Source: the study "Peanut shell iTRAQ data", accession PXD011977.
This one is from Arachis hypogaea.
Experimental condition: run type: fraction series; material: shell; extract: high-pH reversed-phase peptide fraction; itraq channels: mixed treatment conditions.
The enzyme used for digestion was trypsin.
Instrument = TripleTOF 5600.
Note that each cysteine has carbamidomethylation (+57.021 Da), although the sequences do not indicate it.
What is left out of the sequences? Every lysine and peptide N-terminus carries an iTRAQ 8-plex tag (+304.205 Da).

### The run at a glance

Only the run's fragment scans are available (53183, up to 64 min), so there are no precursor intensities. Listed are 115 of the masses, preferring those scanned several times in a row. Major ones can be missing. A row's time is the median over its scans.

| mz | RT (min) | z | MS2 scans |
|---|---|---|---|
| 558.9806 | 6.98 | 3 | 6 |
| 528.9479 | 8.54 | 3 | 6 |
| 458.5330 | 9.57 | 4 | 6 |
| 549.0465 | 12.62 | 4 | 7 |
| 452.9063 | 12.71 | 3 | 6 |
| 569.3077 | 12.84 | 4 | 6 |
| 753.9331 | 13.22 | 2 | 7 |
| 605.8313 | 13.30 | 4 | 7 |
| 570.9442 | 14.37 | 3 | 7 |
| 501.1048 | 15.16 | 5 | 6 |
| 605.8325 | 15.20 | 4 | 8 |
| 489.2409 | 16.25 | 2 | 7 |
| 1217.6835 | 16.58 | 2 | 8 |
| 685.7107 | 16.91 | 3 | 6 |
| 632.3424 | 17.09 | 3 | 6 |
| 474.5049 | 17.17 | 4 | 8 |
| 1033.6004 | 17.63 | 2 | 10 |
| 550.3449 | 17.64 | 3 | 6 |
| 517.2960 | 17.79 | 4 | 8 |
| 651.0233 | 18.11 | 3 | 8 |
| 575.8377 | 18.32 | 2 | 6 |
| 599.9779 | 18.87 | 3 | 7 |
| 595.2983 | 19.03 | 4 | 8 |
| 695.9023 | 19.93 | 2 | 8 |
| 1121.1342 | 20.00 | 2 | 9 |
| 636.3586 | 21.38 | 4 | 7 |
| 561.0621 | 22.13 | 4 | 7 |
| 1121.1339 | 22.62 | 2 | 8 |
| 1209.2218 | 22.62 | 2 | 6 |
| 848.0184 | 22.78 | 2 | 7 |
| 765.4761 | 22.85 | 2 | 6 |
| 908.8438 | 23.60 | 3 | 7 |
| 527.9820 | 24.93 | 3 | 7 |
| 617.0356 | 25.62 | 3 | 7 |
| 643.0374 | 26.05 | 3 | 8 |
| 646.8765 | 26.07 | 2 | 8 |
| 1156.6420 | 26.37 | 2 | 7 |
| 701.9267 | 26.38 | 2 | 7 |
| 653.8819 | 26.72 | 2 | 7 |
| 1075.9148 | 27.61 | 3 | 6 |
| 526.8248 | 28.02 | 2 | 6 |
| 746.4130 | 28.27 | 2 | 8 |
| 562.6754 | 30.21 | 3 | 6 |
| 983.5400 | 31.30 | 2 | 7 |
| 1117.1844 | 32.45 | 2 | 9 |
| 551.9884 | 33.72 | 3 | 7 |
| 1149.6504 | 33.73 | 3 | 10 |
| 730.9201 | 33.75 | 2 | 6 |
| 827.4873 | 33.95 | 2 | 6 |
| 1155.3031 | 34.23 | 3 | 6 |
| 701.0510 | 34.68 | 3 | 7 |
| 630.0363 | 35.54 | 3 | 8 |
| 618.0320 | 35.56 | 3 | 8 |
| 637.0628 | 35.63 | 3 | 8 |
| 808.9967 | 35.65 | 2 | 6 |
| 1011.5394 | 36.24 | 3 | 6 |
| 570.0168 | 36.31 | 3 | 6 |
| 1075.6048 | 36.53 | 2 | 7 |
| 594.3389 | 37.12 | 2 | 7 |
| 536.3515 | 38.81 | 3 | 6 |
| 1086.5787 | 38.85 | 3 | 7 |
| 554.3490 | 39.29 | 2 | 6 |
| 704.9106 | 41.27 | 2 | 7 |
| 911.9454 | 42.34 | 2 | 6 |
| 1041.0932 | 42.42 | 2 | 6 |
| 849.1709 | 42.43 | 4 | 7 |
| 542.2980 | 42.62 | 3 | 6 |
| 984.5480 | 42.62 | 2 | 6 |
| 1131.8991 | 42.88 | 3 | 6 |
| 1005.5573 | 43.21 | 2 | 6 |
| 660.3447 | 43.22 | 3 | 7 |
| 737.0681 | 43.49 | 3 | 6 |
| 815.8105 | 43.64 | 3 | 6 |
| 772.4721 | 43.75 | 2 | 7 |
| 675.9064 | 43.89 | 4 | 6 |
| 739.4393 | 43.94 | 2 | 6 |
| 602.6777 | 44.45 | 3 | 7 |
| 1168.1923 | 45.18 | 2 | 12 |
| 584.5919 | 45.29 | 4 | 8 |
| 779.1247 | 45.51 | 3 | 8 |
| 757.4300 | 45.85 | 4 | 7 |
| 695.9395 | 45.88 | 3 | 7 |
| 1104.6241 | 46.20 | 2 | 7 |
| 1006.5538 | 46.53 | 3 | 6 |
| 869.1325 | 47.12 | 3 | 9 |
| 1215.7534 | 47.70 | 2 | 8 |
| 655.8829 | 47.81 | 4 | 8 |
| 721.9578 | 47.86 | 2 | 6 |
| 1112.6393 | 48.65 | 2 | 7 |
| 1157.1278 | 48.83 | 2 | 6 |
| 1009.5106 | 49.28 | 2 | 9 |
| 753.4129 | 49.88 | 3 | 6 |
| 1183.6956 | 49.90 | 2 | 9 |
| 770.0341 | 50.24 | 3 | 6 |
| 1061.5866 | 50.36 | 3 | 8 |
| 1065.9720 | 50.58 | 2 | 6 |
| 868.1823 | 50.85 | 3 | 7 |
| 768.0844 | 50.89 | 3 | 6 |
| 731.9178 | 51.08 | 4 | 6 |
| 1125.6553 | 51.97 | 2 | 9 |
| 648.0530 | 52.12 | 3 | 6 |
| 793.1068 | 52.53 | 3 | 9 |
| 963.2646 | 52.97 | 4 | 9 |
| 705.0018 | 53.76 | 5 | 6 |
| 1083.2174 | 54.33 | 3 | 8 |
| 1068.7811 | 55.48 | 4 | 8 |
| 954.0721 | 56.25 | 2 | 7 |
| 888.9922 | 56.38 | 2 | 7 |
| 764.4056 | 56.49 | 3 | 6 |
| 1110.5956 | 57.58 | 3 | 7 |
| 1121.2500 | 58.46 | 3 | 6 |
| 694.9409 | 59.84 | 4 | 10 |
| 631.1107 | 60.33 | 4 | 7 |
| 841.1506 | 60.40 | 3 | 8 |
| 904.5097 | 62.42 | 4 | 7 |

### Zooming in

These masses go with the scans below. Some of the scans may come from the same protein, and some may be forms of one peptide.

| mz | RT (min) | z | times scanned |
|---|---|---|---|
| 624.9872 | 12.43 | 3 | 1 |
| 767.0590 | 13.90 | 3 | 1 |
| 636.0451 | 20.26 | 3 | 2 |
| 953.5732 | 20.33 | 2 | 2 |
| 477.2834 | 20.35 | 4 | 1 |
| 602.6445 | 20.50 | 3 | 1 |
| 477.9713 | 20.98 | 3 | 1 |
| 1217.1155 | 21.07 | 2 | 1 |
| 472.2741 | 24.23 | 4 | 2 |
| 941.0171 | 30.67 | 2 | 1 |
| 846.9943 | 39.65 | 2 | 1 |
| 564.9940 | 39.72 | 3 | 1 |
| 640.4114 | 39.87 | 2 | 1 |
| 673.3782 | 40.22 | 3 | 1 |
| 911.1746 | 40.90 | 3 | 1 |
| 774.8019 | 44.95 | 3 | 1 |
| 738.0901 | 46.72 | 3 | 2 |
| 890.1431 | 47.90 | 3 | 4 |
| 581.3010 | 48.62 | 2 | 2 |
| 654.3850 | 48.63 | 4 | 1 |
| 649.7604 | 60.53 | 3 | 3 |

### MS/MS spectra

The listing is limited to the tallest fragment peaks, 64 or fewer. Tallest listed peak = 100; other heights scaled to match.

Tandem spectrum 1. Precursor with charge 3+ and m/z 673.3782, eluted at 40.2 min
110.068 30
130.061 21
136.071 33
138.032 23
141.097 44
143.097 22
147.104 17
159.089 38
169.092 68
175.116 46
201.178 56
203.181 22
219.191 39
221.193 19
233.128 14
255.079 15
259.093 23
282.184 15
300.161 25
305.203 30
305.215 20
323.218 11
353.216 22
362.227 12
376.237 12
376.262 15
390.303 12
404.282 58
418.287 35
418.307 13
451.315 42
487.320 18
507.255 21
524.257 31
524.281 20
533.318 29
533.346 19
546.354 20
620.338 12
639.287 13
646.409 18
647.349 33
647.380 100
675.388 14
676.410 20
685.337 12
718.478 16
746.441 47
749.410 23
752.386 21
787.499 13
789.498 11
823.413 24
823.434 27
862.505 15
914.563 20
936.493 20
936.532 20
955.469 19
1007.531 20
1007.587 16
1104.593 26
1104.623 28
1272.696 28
Putative peptide: VENVPAPAIAIDYWR (99%)
Source protein: Ubiquinol oxidase (Ahy_A03g010568, A0A445DMQ3)
Matched peaks: y1 +R (175.116) | y3 +YW (524.257) | y4 +D (639.287) | y5 +I (752.386) | y6 +A (823.413) | y7 +I (936.493) | y8 +A (1007.531) | y9 +P (1104.593) | y11 +PA (1272.696) | b1 +V (404.282) | b2 +E (533.318) | b4 +NV (746.441) | int(APAI) (353.216) | imm(W) (159.089) | whole tag (305.215)

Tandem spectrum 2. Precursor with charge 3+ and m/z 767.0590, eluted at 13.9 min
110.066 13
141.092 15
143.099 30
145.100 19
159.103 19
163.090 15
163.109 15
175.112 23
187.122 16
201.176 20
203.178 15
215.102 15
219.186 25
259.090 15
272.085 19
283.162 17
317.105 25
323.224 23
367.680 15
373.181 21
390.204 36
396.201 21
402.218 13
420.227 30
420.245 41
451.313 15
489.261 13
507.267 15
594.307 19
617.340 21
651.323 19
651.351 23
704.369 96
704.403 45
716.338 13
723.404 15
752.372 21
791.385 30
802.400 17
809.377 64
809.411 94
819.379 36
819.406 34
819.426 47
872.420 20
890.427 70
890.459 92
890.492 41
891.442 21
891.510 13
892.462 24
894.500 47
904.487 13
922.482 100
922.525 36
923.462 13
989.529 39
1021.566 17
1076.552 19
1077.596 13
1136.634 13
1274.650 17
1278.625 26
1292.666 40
Putative peptide: DSSGTGLVDSSVAN[+0.9840]SNISGAR (98%)
Source protein: Eukaryotic translation initiation factor 4G (Ahy_B06g085069, A0A444YTF1)
Matched peaks: y4 (390.204) | y6 +NI (617.340) | y7 +S (704.369) | y8 +N[+0.9840] (819.406) | y9 +A (890.427) | y11 +SV (1076.552) | b1 +D (420.245) | b2 +S (507.267) | b3 +S (594.307) | b4 +G (651.323) | b5 +T (752.372) | b7 +GL (922.482) | b8 +V (1021.566) | y4-NH3 (373.181) | y9-H2O (872.420) | b2-H2O (489.261) | b6-H2O (791.385)

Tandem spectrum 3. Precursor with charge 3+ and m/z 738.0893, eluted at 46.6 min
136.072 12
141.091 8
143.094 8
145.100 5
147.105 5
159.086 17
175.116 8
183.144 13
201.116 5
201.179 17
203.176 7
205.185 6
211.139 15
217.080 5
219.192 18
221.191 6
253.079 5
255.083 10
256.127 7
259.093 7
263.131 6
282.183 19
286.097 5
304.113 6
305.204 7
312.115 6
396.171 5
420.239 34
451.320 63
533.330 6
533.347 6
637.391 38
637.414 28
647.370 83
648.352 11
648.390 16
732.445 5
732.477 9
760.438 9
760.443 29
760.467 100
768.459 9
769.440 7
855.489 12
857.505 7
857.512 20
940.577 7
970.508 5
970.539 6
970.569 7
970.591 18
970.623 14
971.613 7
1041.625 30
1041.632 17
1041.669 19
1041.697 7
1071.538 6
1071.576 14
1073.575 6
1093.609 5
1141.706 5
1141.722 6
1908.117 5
Putative peptide: unassigned
Some peaks fit a peptide that may have been co-isolated: DLNLPLAVTDSMWK/3 at m/z 737.76, with y1 (451.320) | b3 (647.370) | b5 (857.505) | b6 (970.591) | b7 (1041.625) | y6 (1071.538)

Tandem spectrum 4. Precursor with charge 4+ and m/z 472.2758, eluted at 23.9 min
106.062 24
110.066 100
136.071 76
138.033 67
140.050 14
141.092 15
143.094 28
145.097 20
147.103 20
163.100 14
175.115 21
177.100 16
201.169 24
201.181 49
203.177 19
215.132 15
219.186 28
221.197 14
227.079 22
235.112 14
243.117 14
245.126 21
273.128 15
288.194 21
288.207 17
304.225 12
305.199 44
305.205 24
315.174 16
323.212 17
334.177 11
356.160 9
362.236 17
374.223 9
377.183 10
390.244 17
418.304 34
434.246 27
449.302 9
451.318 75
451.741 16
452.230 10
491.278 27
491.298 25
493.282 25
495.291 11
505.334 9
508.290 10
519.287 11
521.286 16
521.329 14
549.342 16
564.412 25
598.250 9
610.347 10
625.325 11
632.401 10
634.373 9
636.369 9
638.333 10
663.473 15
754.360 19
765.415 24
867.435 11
Putative peptide: LSMEHIVSAYK (90%)
Source protein: alpha,alpha-trehalose-phosphate synthase (UDP-forming) (Ahy_A03g010784, A0A445DNG9)
Matched peaks: y1 +K (451.318) | b1 +L (418.304) | b2 +S (505.334) | b3 +M (636.369) | b4 +E (765.415) | b5^2+ +H (451.741) | b6^2+ +I (508.290)

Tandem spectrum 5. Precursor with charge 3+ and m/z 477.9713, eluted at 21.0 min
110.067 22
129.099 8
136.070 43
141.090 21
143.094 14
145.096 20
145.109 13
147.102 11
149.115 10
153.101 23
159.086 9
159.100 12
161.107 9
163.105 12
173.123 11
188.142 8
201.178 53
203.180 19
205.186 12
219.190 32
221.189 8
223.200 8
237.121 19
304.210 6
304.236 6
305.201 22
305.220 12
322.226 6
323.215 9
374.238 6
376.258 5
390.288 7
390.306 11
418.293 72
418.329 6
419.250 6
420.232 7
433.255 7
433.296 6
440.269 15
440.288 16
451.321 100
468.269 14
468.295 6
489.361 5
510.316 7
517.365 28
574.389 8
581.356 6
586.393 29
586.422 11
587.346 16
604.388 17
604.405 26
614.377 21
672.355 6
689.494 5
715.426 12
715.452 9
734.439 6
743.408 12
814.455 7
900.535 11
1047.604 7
Putative peptide: LVSITYK (85%)
Source protein: Rhodanese domain-containing protein (Ahy_A08g041076, A0A445C1K3)
Matched peaks: y1 +K (451.321) | y2 +Y (614.377) | y3 +T (715.426) | b1 +L (418.293) | b2 +V (517.365) | b3 +S (604.405) | b3-H2O (586.393) | a1 (390.306) | a2 (489.361)

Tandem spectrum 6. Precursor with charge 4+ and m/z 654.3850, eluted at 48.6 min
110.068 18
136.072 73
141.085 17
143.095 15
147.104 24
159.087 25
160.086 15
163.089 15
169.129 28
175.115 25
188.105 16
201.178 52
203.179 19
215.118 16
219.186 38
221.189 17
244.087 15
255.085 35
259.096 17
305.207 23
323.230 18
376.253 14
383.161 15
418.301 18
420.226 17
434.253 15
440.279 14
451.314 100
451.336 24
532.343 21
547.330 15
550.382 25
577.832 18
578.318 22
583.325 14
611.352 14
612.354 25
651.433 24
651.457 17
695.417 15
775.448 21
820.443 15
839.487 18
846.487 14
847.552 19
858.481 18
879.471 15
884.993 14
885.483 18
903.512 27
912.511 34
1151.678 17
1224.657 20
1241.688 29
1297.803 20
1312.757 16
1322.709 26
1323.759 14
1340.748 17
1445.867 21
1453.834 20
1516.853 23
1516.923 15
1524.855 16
Putative peptide: ELLDHLESVLANEPVTVK (99%)
Source protein: alpha,alpha-trehalose-phosphate synthase (UDP-forming) (Ahy_A03g010784, A0A445DNG9)
Matched peaks: y1 +K (451.314) | y2 +V (550.382) | y3 +T (651.433) | y5 +PV (847.552) | b1 +E (434.253) | b2 +L (547.330) | b4 +LD (775.448) | b5 +H (912.511) | b7^2+ +LE (577.832) | b8 +S (1241.688) | b9 +V (1340.748) | b10 +L (1453.834) | b11 +A (1524.855) | b9-H2O (1322.709)

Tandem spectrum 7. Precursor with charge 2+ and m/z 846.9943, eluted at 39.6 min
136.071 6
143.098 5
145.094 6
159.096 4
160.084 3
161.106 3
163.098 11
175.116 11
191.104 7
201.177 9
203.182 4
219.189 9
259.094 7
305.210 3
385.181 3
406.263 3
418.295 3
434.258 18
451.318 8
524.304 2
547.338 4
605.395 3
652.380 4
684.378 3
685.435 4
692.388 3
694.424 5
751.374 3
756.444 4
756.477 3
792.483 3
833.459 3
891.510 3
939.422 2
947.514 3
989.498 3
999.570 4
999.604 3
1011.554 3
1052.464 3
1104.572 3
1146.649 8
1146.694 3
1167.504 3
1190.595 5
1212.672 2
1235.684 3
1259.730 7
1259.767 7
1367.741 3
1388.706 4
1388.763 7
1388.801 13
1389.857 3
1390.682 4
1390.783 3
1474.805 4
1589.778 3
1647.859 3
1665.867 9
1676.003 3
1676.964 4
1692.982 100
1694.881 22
Putative peptide: ELFANENILGLR (90%)
Source protein: Coatomer subunit delta (Ahy_A02g007553, A0A445ECQ9)
Matched peaks: y1 +R (175.116) | y6 (685.435) | y9 +ANE (999.570) | y10 +F (1146.649) | y11 +L (1259.730) | b1 +E (434.258) | b2 +L (547.338) | b3 +F (694.424) | b8 (1235.684) | b7-H2O (1104.572) | b10-NH3 (1388.763) | a1 (406.263)

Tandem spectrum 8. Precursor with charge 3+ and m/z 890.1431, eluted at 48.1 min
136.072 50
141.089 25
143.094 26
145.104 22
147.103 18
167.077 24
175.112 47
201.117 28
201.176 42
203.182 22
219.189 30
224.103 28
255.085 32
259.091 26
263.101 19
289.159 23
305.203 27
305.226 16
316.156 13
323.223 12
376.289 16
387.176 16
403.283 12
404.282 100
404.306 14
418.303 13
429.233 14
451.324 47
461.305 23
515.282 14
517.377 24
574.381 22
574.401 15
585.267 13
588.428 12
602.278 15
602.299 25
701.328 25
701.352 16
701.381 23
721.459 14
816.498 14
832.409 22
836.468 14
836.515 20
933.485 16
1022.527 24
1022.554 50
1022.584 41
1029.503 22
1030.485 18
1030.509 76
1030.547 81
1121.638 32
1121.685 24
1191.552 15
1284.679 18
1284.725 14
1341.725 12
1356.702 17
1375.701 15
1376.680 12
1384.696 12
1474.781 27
Putative peptide: VGIFDADVYGPSLPTMVSPENR (99%)
Source protein: Fe-S cluster assembly factor HCF101, chloroplastic (Ahy_B05g074946, A0A444Z034)
Matched peaks: y2 +NR (289.159) | y5 +SPE (602.299) | y6 +V (701.352) | y7 +M (832.409) | y9 +PT (1030.509) | y13 (1384.696) | b1 +V (404.282) | b2 +G (461.305) | b3 +I (574.381) | b4 +F (721.459) | b5 +D (836.468) | b7 +AD (1022.554) | b9 +VY (1284.679) | b10 +G (1341.725) | y5-NH3 (585.267) | a1 (376.289)

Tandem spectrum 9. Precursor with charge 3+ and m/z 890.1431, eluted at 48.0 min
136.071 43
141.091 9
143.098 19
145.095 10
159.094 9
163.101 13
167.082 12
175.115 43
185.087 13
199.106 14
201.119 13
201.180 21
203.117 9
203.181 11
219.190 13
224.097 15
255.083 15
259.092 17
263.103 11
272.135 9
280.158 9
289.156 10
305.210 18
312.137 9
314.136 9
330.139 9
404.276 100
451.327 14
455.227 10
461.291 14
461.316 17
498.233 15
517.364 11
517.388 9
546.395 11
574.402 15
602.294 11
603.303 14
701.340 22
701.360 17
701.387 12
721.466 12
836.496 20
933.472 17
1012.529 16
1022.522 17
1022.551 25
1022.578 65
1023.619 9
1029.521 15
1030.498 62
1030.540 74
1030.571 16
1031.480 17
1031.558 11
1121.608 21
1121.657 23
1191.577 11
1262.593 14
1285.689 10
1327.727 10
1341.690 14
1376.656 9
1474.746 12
Same precursor as scan 8 and at about the same time. Recurring here: scan 8's b1, b4, b7, y5, y6 and y9.
Putative peptide: VGIFDADVYGPSLPTMVSPENR (90%)
Source protein: Fe-S cluster assembly factor HCF101, chloroplastic (Ahy_B05g074946, A0A444Z034)
Matched peaks: y5 (602.294) | y6 +V (701.360) | y9 +PTM (1030.498) | b1 +V (404.276) | b4 +GIF (721.466) | b5 +D (836.496) | b7 +AD (1022.551) | b8 +V (1121.608) | b10 +YG (1341.690) | y2-NH3 (272.135) | y4-NH3 (498.233) | a3 (546.395) | int(SPE) (314.136)

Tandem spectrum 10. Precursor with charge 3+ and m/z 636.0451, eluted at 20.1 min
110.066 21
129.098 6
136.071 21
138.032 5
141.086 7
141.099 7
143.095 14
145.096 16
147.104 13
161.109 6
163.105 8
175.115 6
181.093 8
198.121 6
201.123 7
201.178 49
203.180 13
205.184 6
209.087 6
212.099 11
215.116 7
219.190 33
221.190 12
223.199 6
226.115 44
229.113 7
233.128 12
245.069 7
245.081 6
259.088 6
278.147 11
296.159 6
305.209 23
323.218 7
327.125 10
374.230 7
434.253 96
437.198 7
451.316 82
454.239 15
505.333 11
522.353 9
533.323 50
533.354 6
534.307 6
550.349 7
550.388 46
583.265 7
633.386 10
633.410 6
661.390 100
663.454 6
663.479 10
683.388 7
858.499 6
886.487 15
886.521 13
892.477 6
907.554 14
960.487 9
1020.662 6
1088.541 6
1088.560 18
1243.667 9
Putative peptide: EVQPQIDEIVK (99%)
Source protein: Isomerase (Ahy_B06g079995, A0A444YGX7)
Matched peaks: y1 +K (451.316) | y2 +V (550.388) | y3 +I (663.479) | y5 +DE (907.554) | b1 +E (434.253) | b2 +V (533.323) | b3 +Q (661.390) | b5 +PQ (886.487) | b8 +IDE (1243.667) | y2-NH3 (533.354) | a2 (505.333) | a3 (633.386) | a5 (858.499)

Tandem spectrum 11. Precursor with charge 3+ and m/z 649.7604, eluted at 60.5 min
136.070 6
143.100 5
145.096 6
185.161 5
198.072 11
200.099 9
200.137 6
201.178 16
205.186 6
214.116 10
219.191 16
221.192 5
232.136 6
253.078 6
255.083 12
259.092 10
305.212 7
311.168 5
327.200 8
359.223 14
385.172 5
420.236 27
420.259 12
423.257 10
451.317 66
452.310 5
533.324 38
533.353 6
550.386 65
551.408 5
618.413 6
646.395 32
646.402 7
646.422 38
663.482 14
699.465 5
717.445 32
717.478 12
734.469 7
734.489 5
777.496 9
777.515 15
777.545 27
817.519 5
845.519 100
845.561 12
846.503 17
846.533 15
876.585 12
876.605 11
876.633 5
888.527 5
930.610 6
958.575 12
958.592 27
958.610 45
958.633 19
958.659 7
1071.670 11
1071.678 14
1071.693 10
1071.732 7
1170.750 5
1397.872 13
Putative peptide: DLLAQLLVNLVK (99%)
Source protein: Eukaryotic translation initiation factor 4G (Ahy_B06g085069, A0A444YTF1)
Matched peaks: y1 +K (451.317) | y2 +V (550.386) | y3 +L (663.482) | y4 +N (777.515) | y5 +V (876.585) | b1 +D (420.236) | b2 +L (533.324) | b3 +L (646.402) | b4 +A (717.445) | b5 +Q (845.519) | b6 +L (958.592) | b7 +L (1071.670) | b8 +V (1170.750) | b10 +NL (1397.872) | y2-NH3 (533.353) | y10-NH3^2+ (699.465) | a3 (618.413) | int(LVN) (327.200) | whole tag (305.212)

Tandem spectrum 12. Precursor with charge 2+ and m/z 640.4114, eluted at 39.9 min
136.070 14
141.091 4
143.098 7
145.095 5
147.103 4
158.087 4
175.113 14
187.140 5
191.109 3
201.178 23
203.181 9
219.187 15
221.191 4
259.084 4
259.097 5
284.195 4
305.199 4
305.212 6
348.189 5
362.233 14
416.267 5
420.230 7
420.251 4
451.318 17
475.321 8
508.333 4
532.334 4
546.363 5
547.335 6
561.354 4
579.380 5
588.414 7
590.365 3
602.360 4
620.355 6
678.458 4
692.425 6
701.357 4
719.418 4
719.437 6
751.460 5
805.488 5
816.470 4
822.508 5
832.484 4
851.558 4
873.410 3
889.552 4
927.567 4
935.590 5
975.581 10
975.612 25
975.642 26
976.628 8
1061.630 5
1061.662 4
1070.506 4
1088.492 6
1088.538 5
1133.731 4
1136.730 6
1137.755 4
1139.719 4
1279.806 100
Putative peptide: GILYALVAR (90%)
Source protein: Vesicle-associated membrane protein (Ahy_A07g031484, A0A445C3Z9)
Matched peaks: y7 (805.488) | b1 +G (362.233) | b2 +I (475.321) | b4 +LY (751.460) | b5 +A (822.508) | b6 +L (935.590) | prec (1279.806) | whole tag (305.212)

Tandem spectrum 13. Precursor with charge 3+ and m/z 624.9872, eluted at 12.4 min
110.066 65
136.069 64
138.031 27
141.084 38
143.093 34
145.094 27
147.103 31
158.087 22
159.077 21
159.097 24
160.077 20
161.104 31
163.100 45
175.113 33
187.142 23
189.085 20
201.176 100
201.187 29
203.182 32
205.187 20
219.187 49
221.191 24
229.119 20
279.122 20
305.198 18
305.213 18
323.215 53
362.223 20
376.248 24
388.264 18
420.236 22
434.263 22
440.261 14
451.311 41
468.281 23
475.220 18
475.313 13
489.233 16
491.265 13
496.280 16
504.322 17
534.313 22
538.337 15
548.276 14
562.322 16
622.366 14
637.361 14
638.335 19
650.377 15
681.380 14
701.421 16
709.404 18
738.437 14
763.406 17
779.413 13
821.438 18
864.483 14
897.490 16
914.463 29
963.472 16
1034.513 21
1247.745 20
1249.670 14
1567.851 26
Putative peptide: unassigned

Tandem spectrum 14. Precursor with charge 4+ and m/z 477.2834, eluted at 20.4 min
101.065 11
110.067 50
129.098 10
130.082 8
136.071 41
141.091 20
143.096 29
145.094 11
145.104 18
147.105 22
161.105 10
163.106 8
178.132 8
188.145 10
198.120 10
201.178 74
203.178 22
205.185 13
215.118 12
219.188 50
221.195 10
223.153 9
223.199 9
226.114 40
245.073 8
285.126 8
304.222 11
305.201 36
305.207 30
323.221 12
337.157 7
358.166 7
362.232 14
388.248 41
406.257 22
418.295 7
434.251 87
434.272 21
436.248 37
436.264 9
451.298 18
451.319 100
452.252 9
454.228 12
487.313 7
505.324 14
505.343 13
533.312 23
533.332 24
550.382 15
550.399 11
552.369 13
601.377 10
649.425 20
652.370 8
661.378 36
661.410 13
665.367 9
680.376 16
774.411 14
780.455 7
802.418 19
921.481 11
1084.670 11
Same neutral mass as scan 10, in a different charge state and at about the same time. Shared peaks include that scan's b1, b2, b3, y1 and y2.
Putative peptide: EVQPQIDEIVK (98%)
Source protein: Isomerase (Ahy_B06g079995, A0A444YGX7)
Matched peaks: y1 +K (451.319) | y2 +V (550.382) | b1 +E (434.251) | b2 +V (533.312) | b3 +Q (661.378) | y4-NH3^2+ (388.248) | a1 (406.257) | a2 (505.324) | int(PQID) (454.228)

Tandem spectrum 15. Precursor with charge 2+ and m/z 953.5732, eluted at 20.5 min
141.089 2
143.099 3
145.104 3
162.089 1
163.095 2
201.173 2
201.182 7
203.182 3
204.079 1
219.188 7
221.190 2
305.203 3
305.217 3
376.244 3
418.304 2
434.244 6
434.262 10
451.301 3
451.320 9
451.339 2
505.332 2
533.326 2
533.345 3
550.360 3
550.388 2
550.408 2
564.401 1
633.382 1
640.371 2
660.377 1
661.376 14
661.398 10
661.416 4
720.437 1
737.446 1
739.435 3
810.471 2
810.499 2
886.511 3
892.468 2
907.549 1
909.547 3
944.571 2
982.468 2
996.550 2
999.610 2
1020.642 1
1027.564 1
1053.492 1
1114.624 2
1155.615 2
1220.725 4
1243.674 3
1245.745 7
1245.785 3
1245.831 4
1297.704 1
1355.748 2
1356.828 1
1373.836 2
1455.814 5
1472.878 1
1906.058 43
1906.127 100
Same neutral mass as scan 10, in a different charge state and at about the same time. Recurring here: scan 10's b1, b2, b3, b8, y1, y2 and y5.
Putative peptide: EVQPQIDEIVK (99%)
Source protein: Isomerase (Ahy_B06g079995, A0A444YGX7)
Matched peaks: y1 +K (451.320) | y2 +V (550.388) | y5 +DEI (907.549) | y6 +I (1020.642) | y8 +PQ (1245.745) | y10 +VQ (1472.878) | b1 +E (434.262) | b2 +V (533.326) | b3 +Q (661.376) | b5 +PQ (886.511) | b7 +ID (1114.624) | b8 +E (1243.674) | b10 +IV (1455.814) | a2 (505.332) | a3 (633.382) | prec-H2O^2+ (944.571) | prec (1906.127) | whole tag (305.217)

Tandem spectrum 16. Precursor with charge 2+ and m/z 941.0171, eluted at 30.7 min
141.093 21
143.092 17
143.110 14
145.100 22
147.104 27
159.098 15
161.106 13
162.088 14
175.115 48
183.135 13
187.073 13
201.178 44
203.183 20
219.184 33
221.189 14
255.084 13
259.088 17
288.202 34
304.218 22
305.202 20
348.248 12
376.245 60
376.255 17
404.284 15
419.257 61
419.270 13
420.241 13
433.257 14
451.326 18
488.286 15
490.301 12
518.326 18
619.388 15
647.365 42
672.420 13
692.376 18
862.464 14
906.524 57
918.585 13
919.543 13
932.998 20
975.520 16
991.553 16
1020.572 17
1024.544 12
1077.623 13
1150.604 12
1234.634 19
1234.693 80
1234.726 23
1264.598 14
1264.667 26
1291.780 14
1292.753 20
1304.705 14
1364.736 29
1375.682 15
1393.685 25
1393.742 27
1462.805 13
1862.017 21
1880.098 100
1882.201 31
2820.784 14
Putative peptide: NVEPIYGFASGGPLR (90%)
Source protein: TATA box binding protein associated factor (TAF) histone-like fold domain-containing protein (Ahy_A04g017182, A0A445DA92)
Matched peaks: y2 +LR (288.202) | y12 (1234.634) | b1 +N (419.257) | b2 +V (518.326) | b3 +E (647.365) | b6 +PIY (1020.572) | b10-H2O (1364.736)

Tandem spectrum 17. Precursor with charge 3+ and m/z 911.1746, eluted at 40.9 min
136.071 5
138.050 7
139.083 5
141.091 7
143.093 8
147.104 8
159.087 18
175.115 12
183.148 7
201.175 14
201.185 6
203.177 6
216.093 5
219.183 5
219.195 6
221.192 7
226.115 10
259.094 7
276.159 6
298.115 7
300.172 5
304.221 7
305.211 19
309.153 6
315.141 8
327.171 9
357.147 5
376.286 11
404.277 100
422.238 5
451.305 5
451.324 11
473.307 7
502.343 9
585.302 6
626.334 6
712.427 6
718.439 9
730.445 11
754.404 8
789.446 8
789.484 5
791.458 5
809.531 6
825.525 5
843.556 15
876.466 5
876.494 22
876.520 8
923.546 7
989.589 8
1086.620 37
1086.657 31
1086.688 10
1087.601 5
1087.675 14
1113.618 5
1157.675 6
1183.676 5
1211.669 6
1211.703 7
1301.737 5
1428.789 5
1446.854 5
Putative peptide: VPQTIWQEGSNTPLSASEIITR (85%)
Source protein: O-methyltransferase domain-containing protein (Ahy_A10g048463, A0A445B5B1)
Matched peaks: y4 (502.343) | y7 +ASE (789.446) | y8 +S (876.466) | y10 +PL (1086.620) | b1 +V (404.277) | b4 +PQT (730.445) | b7 +IWQ (1157.675) | b4-H2O (712.427) | b5-H2O (825.525) | a1 (376.286) | int(PQTIW) (626.334)

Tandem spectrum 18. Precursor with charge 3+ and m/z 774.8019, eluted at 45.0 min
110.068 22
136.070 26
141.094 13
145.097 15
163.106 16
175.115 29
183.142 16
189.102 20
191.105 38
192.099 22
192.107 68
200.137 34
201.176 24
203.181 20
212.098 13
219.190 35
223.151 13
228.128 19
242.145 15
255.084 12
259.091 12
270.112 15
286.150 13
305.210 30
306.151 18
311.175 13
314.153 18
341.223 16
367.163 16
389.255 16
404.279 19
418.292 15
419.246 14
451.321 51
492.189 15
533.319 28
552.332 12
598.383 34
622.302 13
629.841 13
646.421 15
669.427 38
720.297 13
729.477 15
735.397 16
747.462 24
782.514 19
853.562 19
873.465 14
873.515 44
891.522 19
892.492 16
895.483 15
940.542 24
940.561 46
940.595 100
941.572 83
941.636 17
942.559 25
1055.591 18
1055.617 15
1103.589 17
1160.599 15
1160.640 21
Putative peptide: VELTGSPDGPLVALAFK (99%)
Source protein: Elongation factor G, mitochondrial (Ahy_A06g030071, A0A445CV40)
Matched peaks: y1 +K (451.321) | y2 +F (598.383) | y3 +A (669.427) | y4 +L (782.514) | b1 +V (404.279) | b2 +E (533.319) | b4 +LT (747.462) | b6 +GS (891.522) | b8 +PD (1103.589) | b9 +G (1160.599) | b6-H2O (873.515) | int(PDG) (270.112) | int(PDGP) (367.163)

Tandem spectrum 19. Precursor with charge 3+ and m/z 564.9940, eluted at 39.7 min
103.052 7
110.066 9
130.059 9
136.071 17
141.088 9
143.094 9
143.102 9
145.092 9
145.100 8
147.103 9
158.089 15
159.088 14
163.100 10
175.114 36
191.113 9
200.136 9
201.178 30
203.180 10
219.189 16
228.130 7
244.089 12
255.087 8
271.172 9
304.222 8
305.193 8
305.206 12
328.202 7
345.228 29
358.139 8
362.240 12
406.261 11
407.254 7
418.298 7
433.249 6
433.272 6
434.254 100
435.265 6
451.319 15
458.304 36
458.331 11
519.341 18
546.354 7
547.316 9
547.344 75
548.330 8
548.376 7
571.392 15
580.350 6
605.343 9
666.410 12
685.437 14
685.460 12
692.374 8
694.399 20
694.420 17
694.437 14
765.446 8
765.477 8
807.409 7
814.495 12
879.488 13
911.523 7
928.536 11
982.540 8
Same neutral mass as scan 7, in a different charge state and at about the same time. Recurring here: that scan's b1, b2 and y6.
Putative peptide: ELFANENILGLR (99%)
Source protein: Coatomer subunit delta (Ahy_A02g007553, A0A445ECQ9)
Matched peaks: y3 +GLR (345.228) | y4 +L (458.304) | y5 +I (571.392) | y6 +N (685.437) | y8 +NE (928.536) | b1 +E (434.254) | b2 +L (547.344) | b3 +F (694.399) | b4 +A (765.446) | b5 +N (879.488) | y2-NH3 (271.172) | y3-NH3 (328.202) | y9-NH3 (982.540) | a1 (406.261) | a2 (519.341) | a3 (666.410) | int(NEN) (358.139)

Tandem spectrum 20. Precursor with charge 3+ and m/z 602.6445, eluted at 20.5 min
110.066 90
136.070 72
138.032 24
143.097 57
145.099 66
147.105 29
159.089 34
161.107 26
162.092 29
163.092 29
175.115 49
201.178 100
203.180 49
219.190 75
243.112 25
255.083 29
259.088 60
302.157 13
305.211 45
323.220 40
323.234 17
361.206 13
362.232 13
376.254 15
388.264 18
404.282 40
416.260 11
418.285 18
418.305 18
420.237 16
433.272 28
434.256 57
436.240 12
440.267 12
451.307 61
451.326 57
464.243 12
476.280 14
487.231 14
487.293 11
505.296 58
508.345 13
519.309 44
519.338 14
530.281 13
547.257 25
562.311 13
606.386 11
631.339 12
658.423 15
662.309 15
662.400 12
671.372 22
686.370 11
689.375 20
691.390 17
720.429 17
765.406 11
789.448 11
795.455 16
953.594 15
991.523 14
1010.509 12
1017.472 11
Putative peptide: EAPSVNQIDGEWR selected as M+1 (50%); alternatively EAPSVN[+0.9840]QIDGEWR (10%)
Source protein: Coatomer subunit delta (Ahy_A02g007553, A0A445ECQ9), if the peptide is right
Matched peaks under the best match: y4 (547.257) | y8 (1017.472) | b1 +E (434.256) | b2 +A (505.296) | b4 +PS (689.375) | b4-H2O (671.372) | imm(W) (159.089) | whole tag (305.211)

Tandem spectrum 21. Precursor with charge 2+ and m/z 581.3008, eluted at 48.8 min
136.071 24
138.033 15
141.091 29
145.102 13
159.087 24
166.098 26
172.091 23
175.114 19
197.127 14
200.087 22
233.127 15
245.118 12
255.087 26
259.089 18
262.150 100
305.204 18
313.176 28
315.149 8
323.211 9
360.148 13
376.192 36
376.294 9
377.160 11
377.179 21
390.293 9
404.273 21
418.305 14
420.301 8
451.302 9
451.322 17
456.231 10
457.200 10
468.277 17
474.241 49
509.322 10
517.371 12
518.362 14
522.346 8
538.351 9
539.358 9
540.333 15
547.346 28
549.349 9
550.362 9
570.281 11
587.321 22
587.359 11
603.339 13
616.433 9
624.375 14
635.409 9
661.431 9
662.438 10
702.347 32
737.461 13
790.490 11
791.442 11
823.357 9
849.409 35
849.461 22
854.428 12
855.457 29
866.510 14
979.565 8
Putative peptide: no reliable match

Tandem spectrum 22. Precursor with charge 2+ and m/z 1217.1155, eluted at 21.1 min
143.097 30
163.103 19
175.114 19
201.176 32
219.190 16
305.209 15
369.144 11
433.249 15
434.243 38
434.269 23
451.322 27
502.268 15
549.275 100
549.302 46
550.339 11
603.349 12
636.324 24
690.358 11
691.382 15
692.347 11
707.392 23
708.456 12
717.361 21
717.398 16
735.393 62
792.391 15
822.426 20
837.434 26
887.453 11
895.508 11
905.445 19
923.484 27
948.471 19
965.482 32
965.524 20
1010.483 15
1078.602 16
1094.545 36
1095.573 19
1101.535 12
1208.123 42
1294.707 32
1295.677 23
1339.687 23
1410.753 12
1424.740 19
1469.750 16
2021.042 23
Putative peptide: EDSVSTSESLEQFSTGAAQR (90%)
Source protein: Eukaryotic translation initiation factor 4G (Ahy_B06g085069, A0A444YTF1)
Matched peaks: y5 (502.268) | y7 +ST (690.358) | y8 +F (837.434) | y9 +Q (965.482) | y10 +E (1094.545) | b2 +ED (549.275) | b3 +S (636.324) | b4 +V (735.393) | b5 +S (822.426) | b6 +T (923.484) | b7 +S (1010.483) | b10 +ESL (1339.687) | y9-NH3 (948.471) | b4-H2O (717.361) | b6-H2O (905.445) | a4 (707.392)

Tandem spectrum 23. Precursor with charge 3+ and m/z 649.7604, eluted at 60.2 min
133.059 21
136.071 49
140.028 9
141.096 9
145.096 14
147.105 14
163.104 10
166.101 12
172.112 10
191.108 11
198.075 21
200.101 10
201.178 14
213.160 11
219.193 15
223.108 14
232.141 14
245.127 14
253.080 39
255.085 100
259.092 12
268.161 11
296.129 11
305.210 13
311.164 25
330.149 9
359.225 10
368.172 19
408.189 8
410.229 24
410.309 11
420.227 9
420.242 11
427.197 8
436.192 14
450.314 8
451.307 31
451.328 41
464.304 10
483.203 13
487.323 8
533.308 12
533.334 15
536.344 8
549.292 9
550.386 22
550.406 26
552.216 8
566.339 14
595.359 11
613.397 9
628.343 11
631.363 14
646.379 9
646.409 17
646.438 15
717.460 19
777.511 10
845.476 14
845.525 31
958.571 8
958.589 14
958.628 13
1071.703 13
Same precursor as scan 11 and at about the same time. Shared peaks include scan 11's b1, b2, b3, b6, y2 and y4.
Putative peptide: DLLAQLLVNLVK (90%)
Source protein: Eukaryotic translation initiation factor 4G (Ahy_B06g085069, A0A444YTF1)
Matched peaks: y2 +VK (550.386) | y4 +NL (777.511) | b1 +D (420.242) | b2 +L (533.334) | b3 +L (646.409) | b6 +AQL (958.589) | y3-NH3 (646.438)

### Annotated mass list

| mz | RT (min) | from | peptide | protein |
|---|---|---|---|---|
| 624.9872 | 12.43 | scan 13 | unassigned | - |
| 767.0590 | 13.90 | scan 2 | DSSGTGLVDSSVAN[+0.9840]SNISGAR | Eukaryotic translation initiation factor 4G (A0A444YTF1) |
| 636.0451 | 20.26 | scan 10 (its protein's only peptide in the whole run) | EVQPQIDEIVK | Isomerase (A0A444YGX7) (rests on one peptide) |
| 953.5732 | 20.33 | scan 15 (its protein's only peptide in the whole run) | EVQPQIDEIVK | Isomerase (A0A444YGX7) (rests on one peptide) |
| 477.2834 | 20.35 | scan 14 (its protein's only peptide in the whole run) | EVQPQIDEIVK | Isomerase (A0A444YGX7) (rests on one peptide) |
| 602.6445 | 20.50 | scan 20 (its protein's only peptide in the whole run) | EAPSVNQIDGEWR selected as M+1 (uncertain) | Coatomer subunit delta (A0A445ECQ9), if the peptide is right (rests on one peptide) |
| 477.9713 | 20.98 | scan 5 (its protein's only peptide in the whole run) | LVSITYK | Rhodanese domain-containing protein (A0A445C1K3) (rests on one peptide) |
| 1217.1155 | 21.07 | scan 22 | EDSVSTSESLEQFSTGAAQR | Eukaryotic translation initiation factor 4G (A0A444YTF1) |
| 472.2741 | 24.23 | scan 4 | LSMEHIVSAYK | alpha,alpha-trehalose-phosphate synthase (UDP-forming) (A0A445DNG9) |
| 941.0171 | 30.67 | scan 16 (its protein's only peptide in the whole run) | NVEPIYGFASGGPLR | TATA box binding protein associated factor (TAF) histone-like fold domain-containing protein (A0A445DA92) (rests on one peptide) |
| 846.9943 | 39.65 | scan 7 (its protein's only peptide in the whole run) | ELFANENILGLR | Coatomer subunit delta (A0A445ECQ9) (rests on one peptide) |
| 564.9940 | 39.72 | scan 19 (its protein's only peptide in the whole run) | ELFANENILGLR | Coatomer subunit delta (A0A445ECQ9) (rests on one peptide) |
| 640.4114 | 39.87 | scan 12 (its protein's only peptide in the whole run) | GILYALVAR | Vesicle-associated membrane protein (A0A445C3Z9) (rests on one peptide) |
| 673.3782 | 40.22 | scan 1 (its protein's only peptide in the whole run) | VENVPAPAIAIDYWR | Ubiquinol oxidase (A0A445DMQ3) (rests on one peptide) |
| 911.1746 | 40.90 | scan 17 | VPQTIWQEGSNTPLSASEIITR | O-methyltransferase domain-containing protein (A0A445B5B1) |
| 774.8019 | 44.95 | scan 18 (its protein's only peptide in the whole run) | VELTGSPDGPLVALAFK | Elongation factor G, mitochondrial (A0A445CV40) (rests on one peptide) |
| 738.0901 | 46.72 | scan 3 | unassigned | - |
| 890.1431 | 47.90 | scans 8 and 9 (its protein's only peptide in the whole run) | VGIFDADVYGPSLPTMVSPENR | Fe-S cluster assembly factor HCF101, chloroplastic (A0A444Z034) (rests on one peptide) |
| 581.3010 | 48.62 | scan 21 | unassigned | - |
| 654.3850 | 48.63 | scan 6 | ELLDHLESVLANEPVTVK | alpha,alpha-trehalose-phosphate synthase (UDP-forming) (A0A445DNG9) |
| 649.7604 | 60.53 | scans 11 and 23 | DLLAQLLVNLVK | Eukaryotic translation initiation factor 4G (A0A444YTF1) |

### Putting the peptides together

- Scans 2, 11, 22 and 23: 3 peptides of Eukaryotic translation initiation factor 4G (Ahy_B06g085069, A0A444YTF1). These scans cover residues 530-550, 924-943 and 1666-1677 of its 1800 residues.
- Scans 4 and 6: 2 peptides of alpha,alpha-trehalose-phosphate synthase (UDP-forming) (Ahy_A03g010784, A0A445DNG9). These scans cover residues 582-592 and 731-748 of its 854 residues.